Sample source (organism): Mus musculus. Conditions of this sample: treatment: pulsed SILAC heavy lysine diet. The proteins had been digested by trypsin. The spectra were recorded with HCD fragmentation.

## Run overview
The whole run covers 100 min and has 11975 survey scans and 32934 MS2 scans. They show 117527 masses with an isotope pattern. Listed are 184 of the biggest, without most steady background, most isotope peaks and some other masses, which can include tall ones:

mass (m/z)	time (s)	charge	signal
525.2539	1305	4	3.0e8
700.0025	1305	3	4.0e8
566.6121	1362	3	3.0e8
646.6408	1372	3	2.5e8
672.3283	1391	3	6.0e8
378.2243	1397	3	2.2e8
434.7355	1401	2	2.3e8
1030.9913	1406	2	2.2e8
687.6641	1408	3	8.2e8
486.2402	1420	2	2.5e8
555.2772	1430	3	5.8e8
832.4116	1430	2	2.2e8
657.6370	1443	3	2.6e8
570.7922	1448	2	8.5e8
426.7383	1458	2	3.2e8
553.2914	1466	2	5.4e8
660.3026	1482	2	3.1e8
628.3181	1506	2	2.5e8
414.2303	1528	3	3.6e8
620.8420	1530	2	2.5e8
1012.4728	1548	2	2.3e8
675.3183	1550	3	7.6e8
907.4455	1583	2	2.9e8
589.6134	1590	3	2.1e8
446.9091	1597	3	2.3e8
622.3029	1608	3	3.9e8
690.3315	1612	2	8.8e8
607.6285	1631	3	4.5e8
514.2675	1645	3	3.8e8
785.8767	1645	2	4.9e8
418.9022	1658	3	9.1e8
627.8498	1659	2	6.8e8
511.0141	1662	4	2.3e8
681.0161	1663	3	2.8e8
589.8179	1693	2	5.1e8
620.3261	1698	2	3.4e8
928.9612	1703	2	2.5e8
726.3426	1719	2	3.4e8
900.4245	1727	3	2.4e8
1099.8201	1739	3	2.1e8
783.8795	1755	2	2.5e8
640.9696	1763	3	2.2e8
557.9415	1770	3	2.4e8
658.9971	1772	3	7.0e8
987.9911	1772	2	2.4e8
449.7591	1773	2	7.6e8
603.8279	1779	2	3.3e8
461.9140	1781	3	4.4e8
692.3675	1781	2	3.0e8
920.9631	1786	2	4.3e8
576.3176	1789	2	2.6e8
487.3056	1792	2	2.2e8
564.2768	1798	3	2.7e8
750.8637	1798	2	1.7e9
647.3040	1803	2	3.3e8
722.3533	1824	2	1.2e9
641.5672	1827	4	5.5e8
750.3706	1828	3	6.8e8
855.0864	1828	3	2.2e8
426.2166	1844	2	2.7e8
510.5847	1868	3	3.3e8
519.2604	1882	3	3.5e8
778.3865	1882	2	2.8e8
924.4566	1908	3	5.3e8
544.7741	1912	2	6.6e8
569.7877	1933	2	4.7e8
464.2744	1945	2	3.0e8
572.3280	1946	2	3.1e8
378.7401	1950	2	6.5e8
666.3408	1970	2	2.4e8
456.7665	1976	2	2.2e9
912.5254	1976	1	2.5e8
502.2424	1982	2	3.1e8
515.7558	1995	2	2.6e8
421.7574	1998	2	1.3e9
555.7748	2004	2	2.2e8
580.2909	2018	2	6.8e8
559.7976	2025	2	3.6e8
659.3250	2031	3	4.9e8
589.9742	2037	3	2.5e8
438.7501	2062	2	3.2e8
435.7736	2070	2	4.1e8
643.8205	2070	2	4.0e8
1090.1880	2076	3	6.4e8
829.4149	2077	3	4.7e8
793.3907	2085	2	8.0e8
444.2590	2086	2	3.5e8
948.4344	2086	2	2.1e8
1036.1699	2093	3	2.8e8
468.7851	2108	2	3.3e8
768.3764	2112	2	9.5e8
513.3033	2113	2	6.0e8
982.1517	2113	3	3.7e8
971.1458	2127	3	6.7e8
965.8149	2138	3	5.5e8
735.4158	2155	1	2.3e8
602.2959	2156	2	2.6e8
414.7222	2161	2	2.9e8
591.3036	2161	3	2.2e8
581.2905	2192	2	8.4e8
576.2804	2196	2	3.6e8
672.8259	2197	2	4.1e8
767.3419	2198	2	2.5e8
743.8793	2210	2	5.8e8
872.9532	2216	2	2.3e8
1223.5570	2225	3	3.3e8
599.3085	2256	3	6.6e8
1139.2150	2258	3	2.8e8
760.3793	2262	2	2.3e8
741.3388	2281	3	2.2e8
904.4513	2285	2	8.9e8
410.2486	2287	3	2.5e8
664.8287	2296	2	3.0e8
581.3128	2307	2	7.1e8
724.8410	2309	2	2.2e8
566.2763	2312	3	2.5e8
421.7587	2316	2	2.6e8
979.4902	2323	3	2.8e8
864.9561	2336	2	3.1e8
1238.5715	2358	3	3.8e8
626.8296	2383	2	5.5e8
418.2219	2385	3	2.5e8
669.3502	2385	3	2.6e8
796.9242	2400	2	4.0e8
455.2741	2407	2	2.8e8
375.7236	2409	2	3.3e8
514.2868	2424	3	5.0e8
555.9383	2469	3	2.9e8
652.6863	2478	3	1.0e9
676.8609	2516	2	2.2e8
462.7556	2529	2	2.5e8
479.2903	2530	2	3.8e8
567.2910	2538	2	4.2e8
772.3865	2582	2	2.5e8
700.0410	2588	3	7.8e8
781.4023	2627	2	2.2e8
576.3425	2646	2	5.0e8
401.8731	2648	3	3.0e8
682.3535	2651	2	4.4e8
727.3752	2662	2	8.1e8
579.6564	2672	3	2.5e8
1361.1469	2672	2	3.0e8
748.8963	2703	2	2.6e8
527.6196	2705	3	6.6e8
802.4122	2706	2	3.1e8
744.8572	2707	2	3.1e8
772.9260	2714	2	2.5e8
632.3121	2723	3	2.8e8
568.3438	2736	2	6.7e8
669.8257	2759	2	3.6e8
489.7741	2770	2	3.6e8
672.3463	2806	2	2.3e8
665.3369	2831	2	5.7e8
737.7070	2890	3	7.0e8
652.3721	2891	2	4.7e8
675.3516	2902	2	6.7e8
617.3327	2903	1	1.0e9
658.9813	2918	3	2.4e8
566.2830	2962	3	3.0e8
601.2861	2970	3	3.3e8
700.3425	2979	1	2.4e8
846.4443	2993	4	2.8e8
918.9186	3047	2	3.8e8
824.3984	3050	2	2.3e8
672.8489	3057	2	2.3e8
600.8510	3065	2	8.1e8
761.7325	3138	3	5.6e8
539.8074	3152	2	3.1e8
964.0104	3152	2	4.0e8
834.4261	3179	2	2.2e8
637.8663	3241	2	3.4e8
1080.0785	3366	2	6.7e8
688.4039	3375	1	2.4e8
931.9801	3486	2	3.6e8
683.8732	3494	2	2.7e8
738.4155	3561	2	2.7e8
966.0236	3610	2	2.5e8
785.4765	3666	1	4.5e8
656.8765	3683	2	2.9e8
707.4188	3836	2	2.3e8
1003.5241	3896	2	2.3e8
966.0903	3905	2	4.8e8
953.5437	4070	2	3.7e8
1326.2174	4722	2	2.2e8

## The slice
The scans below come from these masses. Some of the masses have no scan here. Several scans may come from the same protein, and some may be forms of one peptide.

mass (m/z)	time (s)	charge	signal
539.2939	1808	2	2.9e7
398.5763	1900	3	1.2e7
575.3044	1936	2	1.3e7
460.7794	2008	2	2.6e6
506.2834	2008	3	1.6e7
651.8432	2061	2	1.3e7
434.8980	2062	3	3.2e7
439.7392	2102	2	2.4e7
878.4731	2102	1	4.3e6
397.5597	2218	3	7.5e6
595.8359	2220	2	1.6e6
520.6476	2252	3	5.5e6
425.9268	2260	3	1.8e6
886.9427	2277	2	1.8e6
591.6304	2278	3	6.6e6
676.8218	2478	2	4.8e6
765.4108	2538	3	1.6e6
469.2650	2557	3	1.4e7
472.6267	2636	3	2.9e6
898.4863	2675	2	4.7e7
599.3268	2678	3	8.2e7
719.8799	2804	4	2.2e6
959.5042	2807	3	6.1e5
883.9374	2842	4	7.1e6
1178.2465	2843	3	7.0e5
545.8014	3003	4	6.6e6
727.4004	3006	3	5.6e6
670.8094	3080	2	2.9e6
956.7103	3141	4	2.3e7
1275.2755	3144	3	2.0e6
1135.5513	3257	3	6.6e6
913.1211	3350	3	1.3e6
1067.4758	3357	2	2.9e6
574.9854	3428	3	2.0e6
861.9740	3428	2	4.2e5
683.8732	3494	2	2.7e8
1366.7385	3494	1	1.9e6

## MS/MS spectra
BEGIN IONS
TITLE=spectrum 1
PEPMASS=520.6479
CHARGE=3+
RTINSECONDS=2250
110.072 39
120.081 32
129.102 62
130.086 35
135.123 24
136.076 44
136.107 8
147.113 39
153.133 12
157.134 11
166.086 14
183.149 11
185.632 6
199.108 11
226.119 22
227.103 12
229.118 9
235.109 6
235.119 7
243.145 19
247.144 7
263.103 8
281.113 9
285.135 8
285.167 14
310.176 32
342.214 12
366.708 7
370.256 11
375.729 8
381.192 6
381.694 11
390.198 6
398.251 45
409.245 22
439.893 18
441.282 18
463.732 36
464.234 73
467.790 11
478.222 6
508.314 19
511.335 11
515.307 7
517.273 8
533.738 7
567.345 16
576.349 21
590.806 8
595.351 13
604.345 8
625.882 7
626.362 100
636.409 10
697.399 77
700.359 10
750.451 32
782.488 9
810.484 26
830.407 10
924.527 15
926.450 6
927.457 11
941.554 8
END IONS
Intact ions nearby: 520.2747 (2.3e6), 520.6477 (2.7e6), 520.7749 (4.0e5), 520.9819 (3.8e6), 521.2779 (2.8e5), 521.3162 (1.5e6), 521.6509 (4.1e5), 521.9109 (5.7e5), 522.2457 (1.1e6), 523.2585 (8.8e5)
What each peak is:
147.11	y1
310.18	y2
409.25	y3
508.31	y4
636.41	y5
750.45	y6
375.73	y6^2
467.79	y8^2
285.17	b2
398.25	b3
511.34	b4
626.36	b5
697.40	b6
810.48	b7
924.53	b8
576.35	b10^2
625.88	b11^2
129.10	y1-18
130.09	y1-17
567.35	b10-18^2
370.26	a3
782.49	a7
229.12	internal-ID
243.15	internal-NK
342.21	internal-NKV
441.28	internal-NKVV
136.08	Y immonium
Proposed peptides:
#1 RQIIDAINKVVYK, probability 99%

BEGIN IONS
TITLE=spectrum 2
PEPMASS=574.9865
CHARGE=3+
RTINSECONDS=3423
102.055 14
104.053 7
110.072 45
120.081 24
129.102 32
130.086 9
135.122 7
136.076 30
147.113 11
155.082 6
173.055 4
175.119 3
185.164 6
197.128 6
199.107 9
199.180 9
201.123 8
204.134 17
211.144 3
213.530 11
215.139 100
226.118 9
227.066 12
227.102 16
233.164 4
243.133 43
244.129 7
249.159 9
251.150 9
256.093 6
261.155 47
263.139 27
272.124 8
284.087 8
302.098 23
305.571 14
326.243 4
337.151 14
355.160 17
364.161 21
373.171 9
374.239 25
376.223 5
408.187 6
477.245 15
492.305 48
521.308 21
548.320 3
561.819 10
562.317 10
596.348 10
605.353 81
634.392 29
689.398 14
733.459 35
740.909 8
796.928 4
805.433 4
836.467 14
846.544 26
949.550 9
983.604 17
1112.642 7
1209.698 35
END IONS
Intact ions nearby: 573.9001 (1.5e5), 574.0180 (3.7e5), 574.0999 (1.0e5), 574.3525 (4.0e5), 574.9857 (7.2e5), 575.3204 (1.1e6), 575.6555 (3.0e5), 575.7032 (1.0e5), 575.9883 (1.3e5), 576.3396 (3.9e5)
What each peak is:
147.11	y1
204.13	y2
261.16	y3
374.24	y4
521.31	y5
634.39	y6
733.46	y7
846.54	y8
983.60	y9
492.31	y9^2
1112.64	y10
1209.70	y11
605.35	y11^2
740.91	y14^2
805.43	y15^2
243.13	b2
129.10	y1-18
130.09	y1-17
244.13	y3-17
215.14	a2
173.06	internal-DG
197.13	internal-VP
199.11	internal-PQ(+0.98)-28
227.10	internal-PQ(+0.98)
251.15	internal-HL
272.12	internal-DGV
284.09	internal-EDG-18
302.10	internal-EDG
326.24	internal-LVL
364.16	internal-PQ(+0.98)H
477.25	internal-PQ(+0.98)HL
689.40	internal-PQ(+0.98)HLVL
102.06	E immonium
110.07	H immonium
120.08	F immonium
Proposed peptides:
#1 IEDGVPQ(+0.98)HLVLFLGGK, probability 99%

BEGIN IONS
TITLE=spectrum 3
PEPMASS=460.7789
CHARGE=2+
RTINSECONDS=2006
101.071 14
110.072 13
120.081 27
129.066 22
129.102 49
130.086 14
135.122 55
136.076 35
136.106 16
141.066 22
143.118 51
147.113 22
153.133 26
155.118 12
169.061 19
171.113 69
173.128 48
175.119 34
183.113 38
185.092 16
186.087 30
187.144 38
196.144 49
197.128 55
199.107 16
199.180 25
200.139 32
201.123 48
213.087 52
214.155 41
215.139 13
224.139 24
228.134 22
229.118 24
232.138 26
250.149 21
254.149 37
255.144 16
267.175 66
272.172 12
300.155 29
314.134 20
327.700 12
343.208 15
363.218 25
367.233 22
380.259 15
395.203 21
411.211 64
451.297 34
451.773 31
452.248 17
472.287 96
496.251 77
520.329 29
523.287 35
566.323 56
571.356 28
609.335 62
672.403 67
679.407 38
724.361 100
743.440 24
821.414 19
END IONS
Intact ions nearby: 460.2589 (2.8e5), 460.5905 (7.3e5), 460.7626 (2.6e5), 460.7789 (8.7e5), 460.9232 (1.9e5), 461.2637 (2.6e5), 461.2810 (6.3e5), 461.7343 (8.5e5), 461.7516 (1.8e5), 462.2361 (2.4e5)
What each peak is:
153.13	y1
267.18	y2
380.26	y3
451.30	y4
566.32	y5
679.41	y6
135.12	y1-18
136.11	y1-17
250.15	y2-17
224.14	b2-18
452.25	b4-18
523.29	b5-18
101.07	a1
214.16	a2
451.77	p-18^2
Proposed peptides:
#1 QIIDAINK(+6.02), probability 99%

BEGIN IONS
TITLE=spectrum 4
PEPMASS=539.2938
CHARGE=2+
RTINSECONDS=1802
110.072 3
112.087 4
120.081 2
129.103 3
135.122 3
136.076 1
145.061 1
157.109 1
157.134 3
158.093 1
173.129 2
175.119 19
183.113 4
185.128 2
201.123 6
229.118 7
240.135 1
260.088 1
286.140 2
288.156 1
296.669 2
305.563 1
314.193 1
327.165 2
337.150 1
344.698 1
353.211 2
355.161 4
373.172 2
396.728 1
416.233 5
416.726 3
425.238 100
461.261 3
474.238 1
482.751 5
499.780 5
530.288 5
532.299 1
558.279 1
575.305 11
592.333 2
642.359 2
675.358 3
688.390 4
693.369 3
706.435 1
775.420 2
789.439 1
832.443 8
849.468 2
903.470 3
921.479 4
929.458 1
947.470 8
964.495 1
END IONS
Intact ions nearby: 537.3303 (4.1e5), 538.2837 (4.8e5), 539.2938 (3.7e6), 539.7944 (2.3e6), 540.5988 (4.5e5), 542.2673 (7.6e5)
What each peak is:
175.12	y1
592.33	y4
296.67	y4^2
353.21	y5^2
396.73	y6^2
849.47	y7
425.24	y7^2
964.50	y8
482.75	y8^2
229.12	b2
286.14	b3
373.17	b4
903.47	b8
157.11	y1-18
158.09	y1-17
314.19	y2-17
461.26	y3-17
575.31	y4-17
288.16	y4-17^2
688.39	y5-17
344.70	y5-17^2
775.42	y6-17
832.44	y7-17
416.23	y7-18^2
416.73	y7-17^2
947.47	y8-17
474.24	y8-17^2
355.16	b4-18
201.12	a2
530.29	p-18^2
145.06	internal-GS
260.09	internal-DGS
112.09	R-17 immonium
120.08	F immonium
Proposed peptides:
#1 LDGSINFRR, probability 99%

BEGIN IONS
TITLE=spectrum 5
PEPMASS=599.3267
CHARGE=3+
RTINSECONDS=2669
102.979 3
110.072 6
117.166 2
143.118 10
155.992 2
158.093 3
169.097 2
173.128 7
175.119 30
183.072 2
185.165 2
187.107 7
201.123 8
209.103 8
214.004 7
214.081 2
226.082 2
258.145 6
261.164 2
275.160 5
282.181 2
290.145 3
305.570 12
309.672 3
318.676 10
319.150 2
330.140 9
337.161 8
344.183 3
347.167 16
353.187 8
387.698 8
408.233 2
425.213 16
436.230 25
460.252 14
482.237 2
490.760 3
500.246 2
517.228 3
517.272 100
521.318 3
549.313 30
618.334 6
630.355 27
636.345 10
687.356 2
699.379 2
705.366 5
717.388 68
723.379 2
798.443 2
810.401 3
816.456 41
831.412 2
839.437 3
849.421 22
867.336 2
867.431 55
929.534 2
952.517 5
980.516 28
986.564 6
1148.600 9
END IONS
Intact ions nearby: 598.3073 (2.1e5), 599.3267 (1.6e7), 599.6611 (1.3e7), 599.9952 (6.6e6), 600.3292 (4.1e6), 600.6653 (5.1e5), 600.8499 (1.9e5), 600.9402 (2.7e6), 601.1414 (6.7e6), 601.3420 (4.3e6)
What each peak is:
175.12	y1
290.15	y2
347.17	y3
460.25	y4
517.27	y5
630.36	y6
717.39	y7
816.46	y8
929.53	y9
986.56	y10
209.10	b2
337.16	b3
436.23	b4
549.31	b5
275.16	b5^2
636.35	b6
318.68	b6^2
723.38	b7
867.43	b9
980.52	b10
490.76	b10^2
158.09	y1-17
330.14	y3-17
500.25	y5-17
699.38	y7-18
798.44	y8-18
319.15	b3-18
618.33	b6-18
309.67	b6-18^2
705.37	b7-18
353.19	b7-18^2
849.42	b9-18
425.21	b9-18^2
1148.60	b12-18
408.23	a4
521.32	a5
839.44	a9
952.52	a10
169.10	internal-VS-18
173.13	internal-IS-28
187.11	internal-VS
201.12	internal-IS
258.15	internal-SGI
110.07	H immonium
Proposed peptides:
#1 HAQVISSSGIVSLGIGDR, probability 99%

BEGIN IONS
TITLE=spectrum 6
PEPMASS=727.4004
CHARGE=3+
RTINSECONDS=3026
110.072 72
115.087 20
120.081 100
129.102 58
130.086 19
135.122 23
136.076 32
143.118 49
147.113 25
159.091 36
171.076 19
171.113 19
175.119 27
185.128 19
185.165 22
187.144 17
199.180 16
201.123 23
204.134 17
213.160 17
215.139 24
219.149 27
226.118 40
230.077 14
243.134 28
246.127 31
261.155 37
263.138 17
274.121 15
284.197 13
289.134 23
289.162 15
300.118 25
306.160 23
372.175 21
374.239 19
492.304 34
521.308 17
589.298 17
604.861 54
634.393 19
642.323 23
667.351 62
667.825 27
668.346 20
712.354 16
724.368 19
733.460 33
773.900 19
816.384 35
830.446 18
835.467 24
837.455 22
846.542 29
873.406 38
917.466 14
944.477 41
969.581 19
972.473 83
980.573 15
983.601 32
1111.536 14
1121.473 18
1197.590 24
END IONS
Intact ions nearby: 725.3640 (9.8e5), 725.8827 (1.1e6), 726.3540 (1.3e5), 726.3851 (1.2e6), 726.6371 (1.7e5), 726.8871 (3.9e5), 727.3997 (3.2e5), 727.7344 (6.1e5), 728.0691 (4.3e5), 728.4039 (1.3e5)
Against scan 2, this peptide measures about 457.24 Da heavier. Shared peaks include that scan's y3, y4, y5, y6, y7, y8, y9 and y9^2.
What each peak is:
147.11	y1
204.13	y2
261.16	y3
374.24	y4
521.31	y5
634.39	y6
733.46	y7
846.54	y8
983.60	y9
492.30	y9^2
604.86	y11^2
816.38	b8
873.41	b9
972.47	b10
1197.59	b12
667.83	b13^2
724.37	b14^2
773.90	b15^2
830.45	b16^2
129.10	y1-18
130.09	y1-17
944.48	a10
143.12	internal-LG-28
171.11	internal-LG
185.17	internal-LV-28
213.16	internal-LV
215.14	internal-IE-28
226.12	internal-PQ
243.13	internal-IE
110.07	H immonium
120.08	F immonium
Proposed peptides:
#1 SAGSRIEDGVPQHLVLFLGGK, probability 99%

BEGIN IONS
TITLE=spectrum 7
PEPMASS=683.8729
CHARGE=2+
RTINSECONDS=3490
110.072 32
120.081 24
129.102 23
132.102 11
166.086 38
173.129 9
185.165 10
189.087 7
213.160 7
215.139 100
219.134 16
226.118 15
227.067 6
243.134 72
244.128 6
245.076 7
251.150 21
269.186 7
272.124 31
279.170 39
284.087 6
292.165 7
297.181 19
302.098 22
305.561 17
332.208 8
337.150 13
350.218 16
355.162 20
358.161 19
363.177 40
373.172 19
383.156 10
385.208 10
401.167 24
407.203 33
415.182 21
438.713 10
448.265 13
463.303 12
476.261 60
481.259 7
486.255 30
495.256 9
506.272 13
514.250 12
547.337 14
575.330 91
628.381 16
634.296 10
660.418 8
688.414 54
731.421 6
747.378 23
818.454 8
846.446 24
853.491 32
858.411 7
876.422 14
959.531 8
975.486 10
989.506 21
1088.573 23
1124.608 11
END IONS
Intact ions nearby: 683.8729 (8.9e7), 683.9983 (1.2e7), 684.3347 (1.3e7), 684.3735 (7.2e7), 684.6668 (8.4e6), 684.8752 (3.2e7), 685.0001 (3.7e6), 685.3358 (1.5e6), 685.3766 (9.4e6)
What each peak is:
166.09	y1
279.17	y2
628.38	y5
853.49	y7
1124.61	y10
243.13	b2
358.16	b3
415.18	b4
514.25	b5
876.42	b8
438.71	b8^2
989.51	b9
495.26	b9^2
1088.57	b10
858.41	b8-18
486.26	b9-18^2
215.14	a2
185.17	internal-LV-28
213.16	internal-LV
226.12	internal-PQ
227.07	internal-ED-18
245.08	internal-ED
251.15	internal-HL
272.12	internal-DGV
284.09	internal-EDG-18
302.10	internal-EDG
350.22	internal-HLV
363.18	internal-PQH
401.17	internal-EDGV
463.30	internal-HLVL
476.26	internal-PQHL
575.33	internal-PQHLV
688.41	internal-PQHLVL
110.07	H immonium
120.08	F immonium
Proposed peptides:
#1 IEDGVPQHLVLF, probability 99%

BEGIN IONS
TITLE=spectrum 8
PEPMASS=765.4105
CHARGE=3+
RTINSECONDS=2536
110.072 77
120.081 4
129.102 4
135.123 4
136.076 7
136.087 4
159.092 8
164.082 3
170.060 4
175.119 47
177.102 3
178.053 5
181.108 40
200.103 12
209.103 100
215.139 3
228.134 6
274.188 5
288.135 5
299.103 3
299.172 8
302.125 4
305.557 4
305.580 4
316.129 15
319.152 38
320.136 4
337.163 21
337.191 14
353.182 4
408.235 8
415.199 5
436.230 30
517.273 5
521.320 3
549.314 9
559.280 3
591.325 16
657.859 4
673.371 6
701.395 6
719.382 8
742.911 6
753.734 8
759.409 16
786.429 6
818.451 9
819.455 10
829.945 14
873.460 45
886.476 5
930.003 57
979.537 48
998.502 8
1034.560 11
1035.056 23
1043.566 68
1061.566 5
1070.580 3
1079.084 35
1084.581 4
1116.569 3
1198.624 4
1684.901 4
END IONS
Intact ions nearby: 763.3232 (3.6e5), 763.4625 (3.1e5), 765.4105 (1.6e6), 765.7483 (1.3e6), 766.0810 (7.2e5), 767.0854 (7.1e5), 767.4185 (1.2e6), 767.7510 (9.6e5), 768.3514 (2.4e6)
Relative to scan 5, this peptide measures about 498.25 Da heavier. Recurring here: scan 5's b2, b3, b4, b5 and y1.
What each peak is:
175.12	y1
517.27	y4
673.37	y5
337.19	y5^2
657.86	y12^2
742.91	y14^2
786.43	y15^2
829.95	y16^2
873.46	y17^2
930.00	y18^2
979.54	y19^2
1043.57	y20^2
1079.08	y21^2
209.10	b2
337.16	b3
436.23	b4
549.31	b5
998.50	y9-17
1198.62	y11-17
1034.56	y20-18^2
1035.06	y20-17^2
1070.58	y21-17^2
319.15	b3-18
320.14	b3-17
1061.57	b11-18
181.11	a2
408.24	a4
521.32	a5
759.41	p-18^3
200.10	internal-AQ
228.13	internal-QV
299.17	internal-AQV
110.07	H immonium
Proposed peptides:
#1 HAQVISSSGIVSLGIGDRNIDR, probability 99%

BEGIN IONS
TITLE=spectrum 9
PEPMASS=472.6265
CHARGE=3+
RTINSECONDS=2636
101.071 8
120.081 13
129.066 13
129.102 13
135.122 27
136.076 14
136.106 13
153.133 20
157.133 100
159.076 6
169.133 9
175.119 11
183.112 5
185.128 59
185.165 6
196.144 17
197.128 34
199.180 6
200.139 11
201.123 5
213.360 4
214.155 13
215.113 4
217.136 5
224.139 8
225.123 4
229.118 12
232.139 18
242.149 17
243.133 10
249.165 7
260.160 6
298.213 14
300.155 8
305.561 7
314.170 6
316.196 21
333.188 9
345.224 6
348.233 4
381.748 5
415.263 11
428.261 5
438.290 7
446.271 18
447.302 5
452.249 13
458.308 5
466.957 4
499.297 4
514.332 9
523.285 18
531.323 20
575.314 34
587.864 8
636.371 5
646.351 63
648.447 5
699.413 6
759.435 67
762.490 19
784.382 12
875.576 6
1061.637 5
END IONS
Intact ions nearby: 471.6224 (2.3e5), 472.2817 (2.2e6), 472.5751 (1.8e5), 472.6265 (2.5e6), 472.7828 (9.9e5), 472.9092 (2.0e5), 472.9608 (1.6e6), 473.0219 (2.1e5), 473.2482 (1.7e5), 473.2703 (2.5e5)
Against scan 3, this peptide measures about 495.31 Da heavier. The peaks in common include that scan's y1. Shifted by that mass: scan 3's y2 to 762.49 (y6 here), y3 to 875.58 (y7 here), y5 to 1061.64 (y9 here).
What each peak is:
153.13	y1
316.20	y2
415.26	y3
514.33	y4
648.45	y5
762.49	y6
381.75	y6^2
875.58	y7
438.29	y7^2
1061.64	y9
531.32	y9^2
587.86	y10^2
242.15	b2
135.12	y1-18
136.11	y1-17
224.14	b2-18
225.12	b2-17
452.25	b4-18
523.29	b5-18
636.37	b6-18
101.07	a1
214.16	a2
300.16	internal-IDA
348.23	internal-NK(+6.02)V
447.30	internal-NK(+6.02)VV
136.08	Y immonium
Proposed peptides:
#1 QIIDAINK(+6.02)VVYK(+6.02), probability 99%

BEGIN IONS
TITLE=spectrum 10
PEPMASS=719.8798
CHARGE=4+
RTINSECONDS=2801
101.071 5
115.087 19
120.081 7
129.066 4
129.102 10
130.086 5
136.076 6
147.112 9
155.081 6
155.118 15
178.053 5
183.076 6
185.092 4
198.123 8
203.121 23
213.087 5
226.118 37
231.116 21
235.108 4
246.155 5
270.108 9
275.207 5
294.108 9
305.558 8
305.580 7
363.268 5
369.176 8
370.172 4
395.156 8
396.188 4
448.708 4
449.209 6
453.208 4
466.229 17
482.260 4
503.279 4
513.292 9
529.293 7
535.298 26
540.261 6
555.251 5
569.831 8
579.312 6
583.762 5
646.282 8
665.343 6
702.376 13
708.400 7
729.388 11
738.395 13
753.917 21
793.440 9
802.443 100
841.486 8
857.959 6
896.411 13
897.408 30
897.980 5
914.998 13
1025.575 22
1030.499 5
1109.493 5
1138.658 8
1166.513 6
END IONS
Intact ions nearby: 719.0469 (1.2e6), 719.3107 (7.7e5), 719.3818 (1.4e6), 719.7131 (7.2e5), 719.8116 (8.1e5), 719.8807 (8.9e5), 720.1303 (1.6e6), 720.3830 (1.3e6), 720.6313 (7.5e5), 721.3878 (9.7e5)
What each peak is:
147.11	y1
275.21	y2
841.49	y7
1025.58	y9
513.29	y9^2
1138.66	y10
569.83	y10^2
753.92	y14^2
802.44	y15^2
535.30	y15^3
915.00	y17^2
231.12	b2
129.10	y1-18
130.09	y1-17
793.44	y15-18^2
857.96	y16-17^2
1030.50	b11-18
203.12	a2
129.07	internal-GA
155.08	internal-GP
185.09	internal-PS
198.12	internal-PQ-28
226.12	internal-PQ
235.11	internal-SF
369.18	internal-PGVD
466.23	internal-PPGVD
482.26	internal-PGVDL
579.31	internal-PPGVDL
101.07	Q immonium
120.08	F immonium
Proposed peptides:
#1 VMLSFGPSGATPQPPGVDLPSPSRPEKK, probability 90%

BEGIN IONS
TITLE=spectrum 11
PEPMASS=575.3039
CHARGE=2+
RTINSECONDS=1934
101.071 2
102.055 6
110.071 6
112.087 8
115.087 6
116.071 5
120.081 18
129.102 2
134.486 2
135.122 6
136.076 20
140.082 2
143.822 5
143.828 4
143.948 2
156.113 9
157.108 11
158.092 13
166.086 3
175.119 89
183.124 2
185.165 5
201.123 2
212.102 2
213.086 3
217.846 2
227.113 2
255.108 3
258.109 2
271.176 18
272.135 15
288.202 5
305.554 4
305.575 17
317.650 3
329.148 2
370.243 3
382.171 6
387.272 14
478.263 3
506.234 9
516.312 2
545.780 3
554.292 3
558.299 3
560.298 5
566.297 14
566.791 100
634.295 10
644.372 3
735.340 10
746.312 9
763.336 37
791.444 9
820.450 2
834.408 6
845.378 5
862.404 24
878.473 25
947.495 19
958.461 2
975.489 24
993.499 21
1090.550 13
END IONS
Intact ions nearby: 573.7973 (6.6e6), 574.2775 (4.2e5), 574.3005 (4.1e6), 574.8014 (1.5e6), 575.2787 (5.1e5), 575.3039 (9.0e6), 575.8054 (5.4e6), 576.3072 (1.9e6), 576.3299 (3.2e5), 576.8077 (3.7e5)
What each peak is:
175.12	y1
288.20	y2
387.27	y3
516.31	y4
644.37	y5
791.44	y6
878.47	y7
993.50	y8
272.14	b2
506.23	b4
634.30	b5
317.65	b5^2
763.34	b6
382.17	b6^2
862.40	b7
975.49	b8
157.11	y1-18
158.09	y1-17
271.18	y2-17
370.24	y3-17
255.11	b2-17
746.31	b6-17
845.38	b7-17
958.46	b8-17
735.34	a6
834.41	a7
947.50	a8
566.30	p-18^2
566.79	p-17^2
258.11	internal-QE
101.07	Q immonium
102.06	E immonium
112.09	R-17 immonium
120.08	F immonium
Proposed peptides:
#1 RDSFQEVLR, probability 99%

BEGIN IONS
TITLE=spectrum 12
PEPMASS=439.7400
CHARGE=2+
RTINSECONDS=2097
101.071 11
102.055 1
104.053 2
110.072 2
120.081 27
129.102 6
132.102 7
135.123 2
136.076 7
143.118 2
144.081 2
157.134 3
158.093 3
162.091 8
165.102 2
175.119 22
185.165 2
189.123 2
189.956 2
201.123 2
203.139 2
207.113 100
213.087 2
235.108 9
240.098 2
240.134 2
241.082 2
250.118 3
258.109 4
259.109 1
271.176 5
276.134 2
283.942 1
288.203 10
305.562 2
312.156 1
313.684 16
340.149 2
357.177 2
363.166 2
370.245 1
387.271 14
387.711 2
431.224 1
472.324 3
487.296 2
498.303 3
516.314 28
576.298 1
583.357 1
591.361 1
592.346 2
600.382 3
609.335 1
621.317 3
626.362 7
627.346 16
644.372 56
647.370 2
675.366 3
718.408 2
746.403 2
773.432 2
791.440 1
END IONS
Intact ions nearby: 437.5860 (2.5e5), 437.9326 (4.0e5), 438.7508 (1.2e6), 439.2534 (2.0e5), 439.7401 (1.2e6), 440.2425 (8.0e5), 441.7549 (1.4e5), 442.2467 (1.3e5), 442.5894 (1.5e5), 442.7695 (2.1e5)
Compared with scan 11, this peptide measures about 271.13 Da lighter. Shared peaks include scan 11's y1, y2, y3, y4, y5 and y6. Moved by the same mass: scan 11's b4 to 235.11 (b2 here), b5 to 363.17 (b3 here).
What each peak is:
175.12	y1
288.20	y2
387.27	y3
516.31	y4
644.37	y5
791.44	y6
235.11	b2
363.17	b3
158.09	y1-17
271.18	y2-17
370.25	y3-17
498.30	y4-18
626.36	y5-18
627.35	y5-17
313.68	y5-18^2
773.43	y6-18
387.71	y6-17^2
207.11	a2
431.22	p-17^2
240.10	internal-QE-18
258.11	internal-QE
276.13	internal-FQ
357.18	internal-QEV
101.07	Q immonium
102.06	E immonium
120.08	F immonium
Proposed peptides:
#1 SFQEVLR, probability 99%

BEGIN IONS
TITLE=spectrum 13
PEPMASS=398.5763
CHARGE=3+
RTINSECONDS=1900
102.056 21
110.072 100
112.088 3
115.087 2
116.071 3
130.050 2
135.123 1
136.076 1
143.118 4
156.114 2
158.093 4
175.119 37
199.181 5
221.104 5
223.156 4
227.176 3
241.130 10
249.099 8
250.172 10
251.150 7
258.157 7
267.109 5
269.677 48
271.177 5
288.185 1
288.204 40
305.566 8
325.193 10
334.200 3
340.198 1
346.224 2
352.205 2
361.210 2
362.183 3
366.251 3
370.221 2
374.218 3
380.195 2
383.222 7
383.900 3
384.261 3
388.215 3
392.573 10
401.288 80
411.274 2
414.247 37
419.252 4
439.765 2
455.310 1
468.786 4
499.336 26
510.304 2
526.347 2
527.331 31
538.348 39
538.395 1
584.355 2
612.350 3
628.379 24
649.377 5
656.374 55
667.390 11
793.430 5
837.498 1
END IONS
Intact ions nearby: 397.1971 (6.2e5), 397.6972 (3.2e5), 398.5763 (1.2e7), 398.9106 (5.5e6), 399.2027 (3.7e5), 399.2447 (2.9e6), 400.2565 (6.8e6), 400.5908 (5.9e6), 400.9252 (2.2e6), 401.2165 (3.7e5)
What each peak is:
175.12	y1
288.20	y2
401.29	y3
538.35	y4
269.68	y4^2
667.39	y5
334.20	y5^2
837.50	y7
419.25	y7^2
468.79	y8^2
258.16	b2
414.25	b4
527.33	b5
656.37	b6
793.43	b7
510.30	b9^2
158.09	y1-17
271.18	y2-17
384.26	y3-17
649.38	y5-18
325.19	y5-18^2
241.13	b2-17
340.20	b3-17
388.22	b7-18^2
499.34	a5
628.38	a6
392.57	p-18^3
199.18	internal-LL-28
223.16	internal-HL-28
227.18	internal-LL
249.10	internal-EH-18
251.15	internal-HL
267.11	internal-EH
362.18	internal-IEH-18
380.20	internal-IEH
102.06	E immonium
110.07	H immonium
112.09	R-17 immonium
Proposed peptides:
#1 TRVGIEHLLR, probability 99%

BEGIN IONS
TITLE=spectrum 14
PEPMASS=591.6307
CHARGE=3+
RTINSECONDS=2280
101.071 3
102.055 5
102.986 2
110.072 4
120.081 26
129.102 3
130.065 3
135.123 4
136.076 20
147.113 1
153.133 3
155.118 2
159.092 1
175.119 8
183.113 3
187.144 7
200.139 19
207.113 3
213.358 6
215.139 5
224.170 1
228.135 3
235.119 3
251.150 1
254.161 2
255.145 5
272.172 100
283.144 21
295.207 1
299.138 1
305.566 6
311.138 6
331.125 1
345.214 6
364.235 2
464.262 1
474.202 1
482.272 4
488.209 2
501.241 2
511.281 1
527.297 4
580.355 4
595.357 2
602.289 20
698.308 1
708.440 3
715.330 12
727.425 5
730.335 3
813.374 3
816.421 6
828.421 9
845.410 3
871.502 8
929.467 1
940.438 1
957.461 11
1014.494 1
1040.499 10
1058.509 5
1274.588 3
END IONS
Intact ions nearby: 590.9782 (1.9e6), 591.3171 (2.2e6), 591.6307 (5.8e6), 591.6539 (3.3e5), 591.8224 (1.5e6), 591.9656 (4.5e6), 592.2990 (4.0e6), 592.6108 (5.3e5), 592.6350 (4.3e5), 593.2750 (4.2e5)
What each peak is:
175.12	y1
272.17	y2
501.24	y4
602.29	y5
816.42	y7
228.14	b2
715.33	b6
828.42	b7
957.46	b8
1058.51	b9
254.16	y2-18
255.15	y2-17
698.31	b6-17
940.44	b8-17
1040.50	b9-18
200.14	a2
929.47	a8
187.14	internal-TI-28
215.14	internal-TI
331.13	internal-TND
488.21	internal-DRTD
Proposed peptides:
#1 NIDRTDLQ(+0.98)TITNDPR, probability 99%

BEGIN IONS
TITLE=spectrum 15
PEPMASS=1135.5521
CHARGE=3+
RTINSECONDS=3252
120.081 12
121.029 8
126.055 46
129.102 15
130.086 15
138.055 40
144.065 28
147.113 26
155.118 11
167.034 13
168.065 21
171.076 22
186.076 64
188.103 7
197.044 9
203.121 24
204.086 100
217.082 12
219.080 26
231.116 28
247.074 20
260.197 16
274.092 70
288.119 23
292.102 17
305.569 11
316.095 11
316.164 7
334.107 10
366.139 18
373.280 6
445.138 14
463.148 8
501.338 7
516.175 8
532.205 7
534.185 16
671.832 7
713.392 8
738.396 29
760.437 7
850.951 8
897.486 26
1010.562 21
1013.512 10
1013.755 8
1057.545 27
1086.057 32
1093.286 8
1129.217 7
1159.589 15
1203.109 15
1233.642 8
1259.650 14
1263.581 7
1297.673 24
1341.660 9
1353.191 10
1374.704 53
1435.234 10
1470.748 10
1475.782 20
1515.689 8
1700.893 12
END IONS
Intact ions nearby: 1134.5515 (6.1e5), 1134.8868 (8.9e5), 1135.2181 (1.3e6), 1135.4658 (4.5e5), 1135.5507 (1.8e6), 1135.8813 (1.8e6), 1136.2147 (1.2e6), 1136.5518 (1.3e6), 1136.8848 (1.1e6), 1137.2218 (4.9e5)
What each peak is:
147.11	y1
713.39	y6
897.49	y8
1010.56	y9
1475.78	y14
738.40	y14^2
1700.89	y16
850.95	y16^2
1057.55	y21^2
1086.06	y22^2
1159.59	y23^2
1203.11	y24^2
1259.65	y25^2
231.12	b2
129.10	y1-18
130.09	y1-17
203.12	a2
138.06	HexNAc fragment
144.07	HexNAc fragment
168.07	HexNAc-2H2O
186.08	HexNAc-H2O
204.09	HexNAc
274.09	NeuAc-H2O
292.10	NeuAc
366.14	HexHexNAc
1374.70	Y0^2
120.08	F immonium
Proposed peptides:
#1 VMLSFGPSGATPQPPGVDLPSPSRPEK + O-linked sugar of composition HexNAc1Hex1NeuAc1 (+656.228 Da) (site open), probability 90%

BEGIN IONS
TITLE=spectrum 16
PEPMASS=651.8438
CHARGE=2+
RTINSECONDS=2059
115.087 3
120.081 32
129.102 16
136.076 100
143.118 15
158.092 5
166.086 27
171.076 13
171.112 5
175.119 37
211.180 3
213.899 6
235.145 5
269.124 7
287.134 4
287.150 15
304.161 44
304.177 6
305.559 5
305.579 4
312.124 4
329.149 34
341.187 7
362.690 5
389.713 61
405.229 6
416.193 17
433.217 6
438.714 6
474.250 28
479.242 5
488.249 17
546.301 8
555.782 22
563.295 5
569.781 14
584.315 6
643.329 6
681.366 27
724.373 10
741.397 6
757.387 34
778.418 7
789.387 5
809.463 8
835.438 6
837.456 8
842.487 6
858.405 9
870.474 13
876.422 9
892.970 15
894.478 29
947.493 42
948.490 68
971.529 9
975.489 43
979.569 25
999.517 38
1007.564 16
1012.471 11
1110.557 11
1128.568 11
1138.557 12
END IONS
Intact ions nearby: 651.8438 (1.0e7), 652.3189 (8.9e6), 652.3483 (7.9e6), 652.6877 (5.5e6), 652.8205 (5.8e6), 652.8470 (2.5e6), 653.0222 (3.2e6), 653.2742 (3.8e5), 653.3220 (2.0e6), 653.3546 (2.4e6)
What each peak is:
175.12	y1
304.16	y2
304.18	b2
433.22	b3
546.30	b4
757.39	b6
870.47	b7
999.52	b8
1128.57	b9
158.09	y1-17
287.13	y2-17
287.15	b2-17
416.19	b3-17
1110.56	b9-18
555.78	b9-18^2
405.23	a3
842.49	a7
971.53	a8
643.33	p-17^2
120.08	F immonium
Proposed peptides:
#1 FRELPNIEER, probability 99%

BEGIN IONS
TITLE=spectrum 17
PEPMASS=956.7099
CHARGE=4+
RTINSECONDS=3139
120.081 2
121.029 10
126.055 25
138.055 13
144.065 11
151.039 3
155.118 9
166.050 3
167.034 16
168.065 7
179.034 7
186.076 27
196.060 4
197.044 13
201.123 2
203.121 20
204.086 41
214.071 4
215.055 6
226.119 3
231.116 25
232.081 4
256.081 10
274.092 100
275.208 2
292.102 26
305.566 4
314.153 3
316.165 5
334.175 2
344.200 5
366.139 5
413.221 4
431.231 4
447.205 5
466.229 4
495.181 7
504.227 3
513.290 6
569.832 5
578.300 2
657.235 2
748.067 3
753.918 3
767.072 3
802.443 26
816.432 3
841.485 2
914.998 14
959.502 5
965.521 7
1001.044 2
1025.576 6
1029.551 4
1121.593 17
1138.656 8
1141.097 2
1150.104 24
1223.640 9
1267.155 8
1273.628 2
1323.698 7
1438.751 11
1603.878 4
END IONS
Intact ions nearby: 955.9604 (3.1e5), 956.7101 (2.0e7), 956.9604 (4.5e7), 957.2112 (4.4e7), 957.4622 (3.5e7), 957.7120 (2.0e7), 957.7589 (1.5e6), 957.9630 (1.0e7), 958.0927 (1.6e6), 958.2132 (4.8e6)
What each peak is:
275.21	y2
841.49	y7
1025.58	y9
513.29	y9^2
1138.66	y10
569.83	y10^2
753.92	y14^2
1603.88	y15
802.44	y15^2
915.00	y17^2
965.52	y18^2
1001.04	y19^2
1029.55	y20^2
1121.59	y22^2
748.07	y22^3
1150.10	y23^2
767.07	y23^3
1223.64	y24^2
1267.16	y25^2
1323.70	y26^2
231.12	b2
344.20	b3
431.23	b4
578.30	b5
1273.63	b13
1141.10	y23-18^2
413.22	b4-18
203.12	a2
138.06	HexNAc fragment
144.07	HexNAc fragment
168.07	HexNAc-2H2O
186.08	HexNAc-H2O
204.09	HexNAc
274.09	NeuAc-H2O
292.10	NeuAc
366.14	HexHexNAc
657.24	HexHexNAcNeuAc
959.50	Y0^3
1438.75	Y0^2
201.12	internal-LS
226.12	internal-PQ
466.23	internal-PPGVD
120.08	F immonium
Proposed peptides:
#1 VMLSFGPSGATPQPPGVDLPSPSRPEKK with O-linked sugar of composition HexNAc1Hex1NeuAc2 (+947.323 Da); the site is not settled, probability 90%

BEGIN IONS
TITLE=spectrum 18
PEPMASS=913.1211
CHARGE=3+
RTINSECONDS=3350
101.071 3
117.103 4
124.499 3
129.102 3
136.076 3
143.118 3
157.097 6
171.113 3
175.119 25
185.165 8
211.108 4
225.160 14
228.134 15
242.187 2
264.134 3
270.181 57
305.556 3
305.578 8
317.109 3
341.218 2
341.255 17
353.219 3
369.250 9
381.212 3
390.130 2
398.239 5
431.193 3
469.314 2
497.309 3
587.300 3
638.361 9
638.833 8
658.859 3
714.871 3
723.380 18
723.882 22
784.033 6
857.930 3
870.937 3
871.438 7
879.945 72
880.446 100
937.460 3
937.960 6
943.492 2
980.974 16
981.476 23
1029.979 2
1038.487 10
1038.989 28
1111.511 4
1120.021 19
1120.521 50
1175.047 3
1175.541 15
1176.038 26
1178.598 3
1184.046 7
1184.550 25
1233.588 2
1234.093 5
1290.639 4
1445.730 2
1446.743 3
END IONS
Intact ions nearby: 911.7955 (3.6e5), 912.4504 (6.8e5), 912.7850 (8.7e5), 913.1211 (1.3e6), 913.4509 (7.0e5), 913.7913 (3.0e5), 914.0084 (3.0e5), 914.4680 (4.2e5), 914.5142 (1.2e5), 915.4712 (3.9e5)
What each peak is:
175.12	y1
638.36	y5
658.86	y10^2
723.38	y11^2
879.95	y14^2
937.46	y15^2
980.97	y16^2
1038.49	y17^2
1120.02	y18^2
1184.05	y19^2
1233.59	y20^2
157.10	b2
270.18	b3
369.25	b4
497.31	b5
714.87	y11-17^2
870.94	y14-18^2
871.44	y14-17^2
1029.98	y17-17^2
1111.51	y18-17^2
1175.05	y19-18^2
129.10	a2
242.19	a3
341.26	a4
469.31	a5
143.12	internal-GL-28
171.11	internal-GL
228.13	internal-VQ
341.22	internal-LVQ
398.24	internal-GLVQ
101.07	Q immonium
136.08	Y immonium
723.88	y11^2 M+1
880.45	y14^2 M+1
937.96	y15^2 M+1
981.48	y16^2 M+1
1038.99	y17^2 M+1
1120.52	y18^2 M+1
1175.54	y19-18^2 M+1
1176.04	y19-18^2 M+2
1184.55	y19^2 M+1
1234.09	y20^2 M+1
Proposed peptides:
#1 VGLVQYN(+0.98)SDPTDEFFLRDFSTKR with an M+2 precursor, probability 90%

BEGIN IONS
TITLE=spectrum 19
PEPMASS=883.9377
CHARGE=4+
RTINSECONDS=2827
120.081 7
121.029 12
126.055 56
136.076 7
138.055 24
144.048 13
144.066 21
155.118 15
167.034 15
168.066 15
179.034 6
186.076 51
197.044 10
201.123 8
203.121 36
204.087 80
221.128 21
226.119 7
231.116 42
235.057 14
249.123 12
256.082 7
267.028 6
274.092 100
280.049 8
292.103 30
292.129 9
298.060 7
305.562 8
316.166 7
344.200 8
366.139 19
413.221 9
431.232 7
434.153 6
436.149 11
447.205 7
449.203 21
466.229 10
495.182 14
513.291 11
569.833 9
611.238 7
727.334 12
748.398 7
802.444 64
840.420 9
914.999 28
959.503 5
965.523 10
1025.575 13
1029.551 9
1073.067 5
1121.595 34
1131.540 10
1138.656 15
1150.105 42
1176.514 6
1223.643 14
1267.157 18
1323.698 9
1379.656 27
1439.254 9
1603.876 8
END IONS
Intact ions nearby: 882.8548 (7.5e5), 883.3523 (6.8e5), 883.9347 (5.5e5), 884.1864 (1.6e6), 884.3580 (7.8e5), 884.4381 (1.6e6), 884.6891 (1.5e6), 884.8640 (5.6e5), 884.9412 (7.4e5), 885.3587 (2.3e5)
What each peak is:
1025.58	y9
513.29	y9^2
1138.66	y10
569.83	y10^2
1603.88	y15
802.44	y15^2
915.00	y17^2
965.52	y18^2
1029.55	y20^2
1073.07	y21^2
1121.60	y22^2
1150.11	y23^2
1223.64	y24^2
1267.16	y25^2
1323.70	y26^2
231.12	b2
344.20	b3
431.23	b4
413.22	b4-18
203.12	a2
138.06	HexNAc fragment
144.07	HexNAc fragment
168.07	HexNAc-2H2O
186.08	HexNAc-H2O
204.09	HexNAc
274.09	NeuAc-H2O
292.10	NeuAc
366.14	HexHexNAc
959.50	Y0^3
201.12	internal-LS
226.12	internal-PQ
292.13	internal-SFG
466.23	internal-PPGVD
120.08	F immonium
Proposed peptides:
#1 VMLSFGPSGATPQPPGVDLPSPSRPEKK with O-linked sugar of composition HexNAc1Hex1NeuAc1 (+656.228 Da); the site is not settled, probability 90%

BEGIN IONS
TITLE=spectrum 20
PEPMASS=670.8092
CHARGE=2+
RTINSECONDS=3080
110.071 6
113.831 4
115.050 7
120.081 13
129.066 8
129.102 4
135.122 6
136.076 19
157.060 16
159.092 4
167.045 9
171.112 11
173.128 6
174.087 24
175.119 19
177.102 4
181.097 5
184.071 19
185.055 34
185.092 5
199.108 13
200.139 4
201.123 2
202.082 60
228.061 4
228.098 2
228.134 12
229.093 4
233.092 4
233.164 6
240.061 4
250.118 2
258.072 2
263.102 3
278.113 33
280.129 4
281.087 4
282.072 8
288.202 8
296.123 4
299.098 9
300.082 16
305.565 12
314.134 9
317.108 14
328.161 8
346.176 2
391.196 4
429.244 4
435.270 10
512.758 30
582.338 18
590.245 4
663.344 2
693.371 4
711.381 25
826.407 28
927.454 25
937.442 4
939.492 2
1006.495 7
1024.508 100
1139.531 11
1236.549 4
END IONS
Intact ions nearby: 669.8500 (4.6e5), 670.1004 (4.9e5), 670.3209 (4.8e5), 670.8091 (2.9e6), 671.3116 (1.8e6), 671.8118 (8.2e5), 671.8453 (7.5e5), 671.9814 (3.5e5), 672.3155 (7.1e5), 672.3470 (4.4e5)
What each peak is:
175.12	y1
288.20	y2
435.27	y3
582.34	y4
711.38	y5
826.41	y6
927.45	y7
1024.51	y8
512.76	y8^2
1139.53	y9
202.08	b2
317.11	b3
693.37	y5-18
1006.50	y8-18
184.07	b2-18
185.06	b2-17
299.10	b3-18
300.08	b3-17
174.09	a2
171.11	internal-PT-28
181.10	internal-PT-18
199.11	internal-PT
296.12	internal-DPT-18
314.13	internal-DPT
590.25	internal-PTDEF
120.08	F immonium
Proposed peptides:
#1 NSDPTDEFFLR, probability 99%

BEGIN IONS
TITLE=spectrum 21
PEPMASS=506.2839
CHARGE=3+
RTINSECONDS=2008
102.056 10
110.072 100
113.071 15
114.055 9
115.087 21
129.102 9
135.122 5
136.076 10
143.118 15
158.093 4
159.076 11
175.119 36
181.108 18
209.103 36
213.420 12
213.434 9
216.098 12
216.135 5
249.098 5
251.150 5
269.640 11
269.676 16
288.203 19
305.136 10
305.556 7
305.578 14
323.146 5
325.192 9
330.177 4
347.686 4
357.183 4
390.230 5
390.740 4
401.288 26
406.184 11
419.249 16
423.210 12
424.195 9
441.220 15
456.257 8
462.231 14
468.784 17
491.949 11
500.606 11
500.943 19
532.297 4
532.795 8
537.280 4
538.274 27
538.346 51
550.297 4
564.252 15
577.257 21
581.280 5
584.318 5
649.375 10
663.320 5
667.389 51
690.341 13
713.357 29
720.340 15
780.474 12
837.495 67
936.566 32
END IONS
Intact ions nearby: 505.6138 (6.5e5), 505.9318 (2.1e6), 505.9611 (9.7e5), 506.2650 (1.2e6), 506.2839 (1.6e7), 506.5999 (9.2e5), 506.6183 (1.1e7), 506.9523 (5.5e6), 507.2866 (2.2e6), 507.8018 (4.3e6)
Compared with scan 13, this peptide measures about 323.12 Da heavier. Shared peaks include scan 13's y2, y3, y4, y4^2, y5, y7, y7^2 and y8^2. Shifted by that mass: that scan's b2 to 581.28 (b5 here).
What each peak is:
175.12	y1
288.20	y2
401.29	y3
538.35	y4
269.68	y4^2
667.39	y5
780.47	y6
390.74	y6^2
837.50	y7
419.25	y7^2
936.57	y8
468.78	y8^2
209.10	b2
581.28	b5
158.09	y1-17
649.38	y5-18
325.19	y5-18^2
564.25	b5-17
663.32	b6-17
720.34	b7-17
181.11	a2
500.61	p-17^3
251.15	internal-HL
102.06	E immonium
110.07	H immonium
500.94	p-17^3 M+1
Proposed peptides:
#1 HAN(+0.98)TRVGIEHLLR, probability 85%
#2 HANTRVGIEHLLR with an M+1 precursor, probability 5%
A deamidated peptide is hard to tell from a heavier isotope of the unmodified one.

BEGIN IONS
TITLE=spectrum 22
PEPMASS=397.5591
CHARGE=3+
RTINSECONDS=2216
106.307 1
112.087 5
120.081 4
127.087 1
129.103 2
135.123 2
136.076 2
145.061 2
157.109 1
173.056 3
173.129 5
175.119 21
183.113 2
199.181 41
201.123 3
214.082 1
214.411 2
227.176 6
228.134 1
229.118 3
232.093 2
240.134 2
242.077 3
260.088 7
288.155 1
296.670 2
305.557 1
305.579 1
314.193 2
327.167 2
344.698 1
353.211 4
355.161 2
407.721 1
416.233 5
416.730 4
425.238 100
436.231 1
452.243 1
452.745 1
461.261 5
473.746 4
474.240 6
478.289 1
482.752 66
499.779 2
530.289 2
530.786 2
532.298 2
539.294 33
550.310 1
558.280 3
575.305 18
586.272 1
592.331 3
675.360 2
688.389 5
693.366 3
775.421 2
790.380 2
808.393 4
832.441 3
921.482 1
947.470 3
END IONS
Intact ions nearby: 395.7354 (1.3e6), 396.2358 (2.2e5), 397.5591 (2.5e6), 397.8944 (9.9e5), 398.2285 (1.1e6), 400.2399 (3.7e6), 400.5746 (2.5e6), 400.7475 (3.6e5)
Against scan 4, the neutral mass is about 113.08 Da heavier. The peaks in common include that scan's y1, y4, y4^2, y5^2, y7^2 and y8^2.
What each peak is:
175.12	y1
478.29	y3
592.33	y4
296.67	y4^2
353.21	y5^2
425.24	y7^2
482.75	y8^2
539.29	y9^2
227.18	b2
157.11	y1-18
314.19	y2-17
461.26	y3-17
575.31	y4-17
288.16	y4-17^2
688.39	y5-17
344.70	y5-17^2
775.42	y6-17
832.44	y7-17
416.23	y7-18^2
947.47	y8-17
473.75	y8-18^2
474.24	y8-17^2
530.29	y9-18^2
530.79	y9-17^2
499.78	b9-18^2
199.18	a2
145.06	internal-GS
173.06	internal-DG
173.13	internal-SI-28
183.11	internal-SI-18
201.12	internal-SI
228.13	internal-IN
229.12	internal-LD
242.08	internal-DGS-18
260.09	internal-DGS
112.09	R-17 immonium
120.08	F immonium
Proposed peptides:
#1 LLDGSINFRR, probability 99%

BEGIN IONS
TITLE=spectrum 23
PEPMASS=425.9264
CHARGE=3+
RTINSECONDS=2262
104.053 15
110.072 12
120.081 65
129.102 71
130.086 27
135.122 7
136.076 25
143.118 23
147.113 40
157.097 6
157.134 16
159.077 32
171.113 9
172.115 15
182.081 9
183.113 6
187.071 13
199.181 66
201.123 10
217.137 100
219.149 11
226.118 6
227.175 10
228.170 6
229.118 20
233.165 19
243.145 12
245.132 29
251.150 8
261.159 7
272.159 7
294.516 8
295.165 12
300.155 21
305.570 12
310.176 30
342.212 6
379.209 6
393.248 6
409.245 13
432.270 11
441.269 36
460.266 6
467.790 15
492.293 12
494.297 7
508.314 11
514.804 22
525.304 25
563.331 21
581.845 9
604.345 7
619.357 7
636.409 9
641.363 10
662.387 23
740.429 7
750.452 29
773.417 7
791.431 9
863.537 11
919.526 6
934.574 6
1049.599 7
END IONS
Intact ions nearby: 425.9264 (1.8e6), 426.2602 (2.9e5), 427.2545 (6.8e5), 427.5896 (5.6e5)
Against scan 1, this peptide measures about 284.16 Da lighter. Shared peaks include scan 1's y1, y2, y3, y4, y5, y6 and y8^2. Shifted by that mass: that scan's b4 to 227.18 (b2 here).
What each peak is:
147.11	y1
310.18	y2
409.25	y3
508.31	y4
636.41	y5
750.45	y6
863.54	y7
432.27	y7^2
934.57	y8
467.79	y8^2
1049.60	y9
525.30	y9^2
581.85	y10^2
227.18	b2
129.10	y1-18
130.09	y1-17
199.18	a2
300.16	internal-IDA
342.21	internal-NKV
136.08	Y immonium
Proposed peptides:
#1 IIDAINKVVYK, probability 99%

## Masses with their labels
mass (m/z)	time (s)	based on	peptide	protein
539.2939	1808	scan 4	LDGSINFRR	Col6a3
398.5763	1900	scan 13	TRVGIEHLLR	Col6a3
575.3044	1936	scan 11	RDSFQEVLR	Col6a3
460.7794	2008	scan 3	QIIDAINK(+6.02)	Col6a3
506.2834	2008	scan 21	HAN(+0.98)TRVGIEHLLR	Col6a3
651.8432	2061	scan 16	FRELPNIEER	Col6a3
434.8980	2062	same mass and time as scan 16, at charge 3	FRELPNIEER	Col6a3
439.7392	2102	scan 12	SFQEVLR	Col6a3
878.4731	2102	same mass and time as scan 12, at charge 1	SFQEVLR	Col6a3
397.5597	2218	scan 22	LLDGSINFRR	Col6a3
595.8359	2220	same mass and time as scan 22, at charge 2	LLDGSINFRR	Col6a3
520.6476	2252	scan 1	RQIIDAINKVVYK	Col6a3
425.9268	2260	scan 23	IIDAINKVVYK	Col6a3
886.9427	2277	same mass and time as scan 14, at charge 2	NIDRTDLQ(+0.98)TITNDPR	Col6a3
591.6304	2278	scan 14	NIDRTDLQ(+0.98)TITNDPR	Col6a3
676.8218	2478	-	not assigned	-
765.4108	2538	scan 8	HAQVISSSGIVSLGIGDRNIDR	Col6a3
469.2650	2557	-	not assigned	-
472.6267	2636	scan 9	QIIDAINK(+6.02)VVYK(+6.02)	Col6a3
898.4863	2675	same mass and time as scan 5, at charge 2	HAQVISSSGIVSLGIGDR	Col6a3
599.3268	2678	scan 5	HAQVISSSGIVSLGIGDR	Col6a3
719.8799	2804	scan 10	VMLSFGPSGATPQPPGVDLPSPSRPEKK	Col6a3
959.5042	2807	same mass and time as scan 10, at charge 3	VMLSFGPSGATPQPPGVDLPSPSRPEKK	Col6a3
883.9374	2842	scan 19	VMLSFGPSGATPQPPGVDLPSPSRPEKK + O-linked sugar of composition HexNAc1Hex1NeuAc1 (+656.228 Da) (site open)	Col6a3
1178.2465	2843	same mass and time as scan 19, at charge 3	VMLSFGPSGATPQPPGVDLPSPSRPEKK with O-linked sugar of composition HexNAc1Hex1NeuAc1 (+656.228 Da); the site is not settled	Col6a3
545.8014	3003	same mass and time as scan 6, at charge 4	SAGSRIEDGVPQHLVLFLGGK	Col6a3
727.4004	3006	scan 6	SAGSRIEDGVPQHLVLFLGGK	Col6a3
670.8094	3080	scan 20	NSDPTDEFFLR	Col6a3
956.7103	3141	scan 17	VMLSFGPSGATPQPPGVDLPSPSRPEKK and O-linked sugar of composition HexNAc1Hex1NeuAc2 (+947.323 Da), position not fixed by the fragments	Col6a3
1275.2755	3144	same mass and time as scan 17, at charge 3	VMLSFGPSGATPQPPGVDLPSPSRPEKK with O-linked sugar of composition HexNAc1Hex1NeuAc2 (+947.323 Da); the site is not settled	Col6a3
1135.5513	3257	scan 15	VMLSFGPSGATPQPPGVDLPSPSRPEK plus O-linked sugar of composition HexNAc1Hex1NeuAc1 (+656.228 Da), site not determined	Col6a3
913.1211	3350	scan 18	VGLVQYN(+0.98)SDPTDEFFLRDFSTKR with an M+2 precursor	Col6a3
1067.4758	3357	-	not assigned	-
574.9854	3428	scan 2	IEDGVPQ(+0.98)HLVLFLGGK	Col6a3
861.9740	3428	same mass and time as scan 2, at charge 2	IEDGVPQ(+0.98)HLVLFLGGK	Col6a3
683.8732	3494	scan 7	IEDGVPQHLVLF	Col6a3
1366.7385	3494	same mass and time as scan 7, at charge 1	IEDGVPQHLVLF	Col6a3

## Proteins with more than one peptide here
- Scans 1, 2, 3, 4, 5, 6, 7, 8, 9, 10, 11, 12, 13, 14, 15, 16, 17, 18, 19, 20, 21, 22 and 23: 21 peptides of Collagen alpha-3(VI) chain (Col6a3, E9PWQ3). These scans cover residues 1528-1548, 1556-1588, 1596-1633, 1640-1657, 1675-1709 and 1713-1725 of its 3284 residues.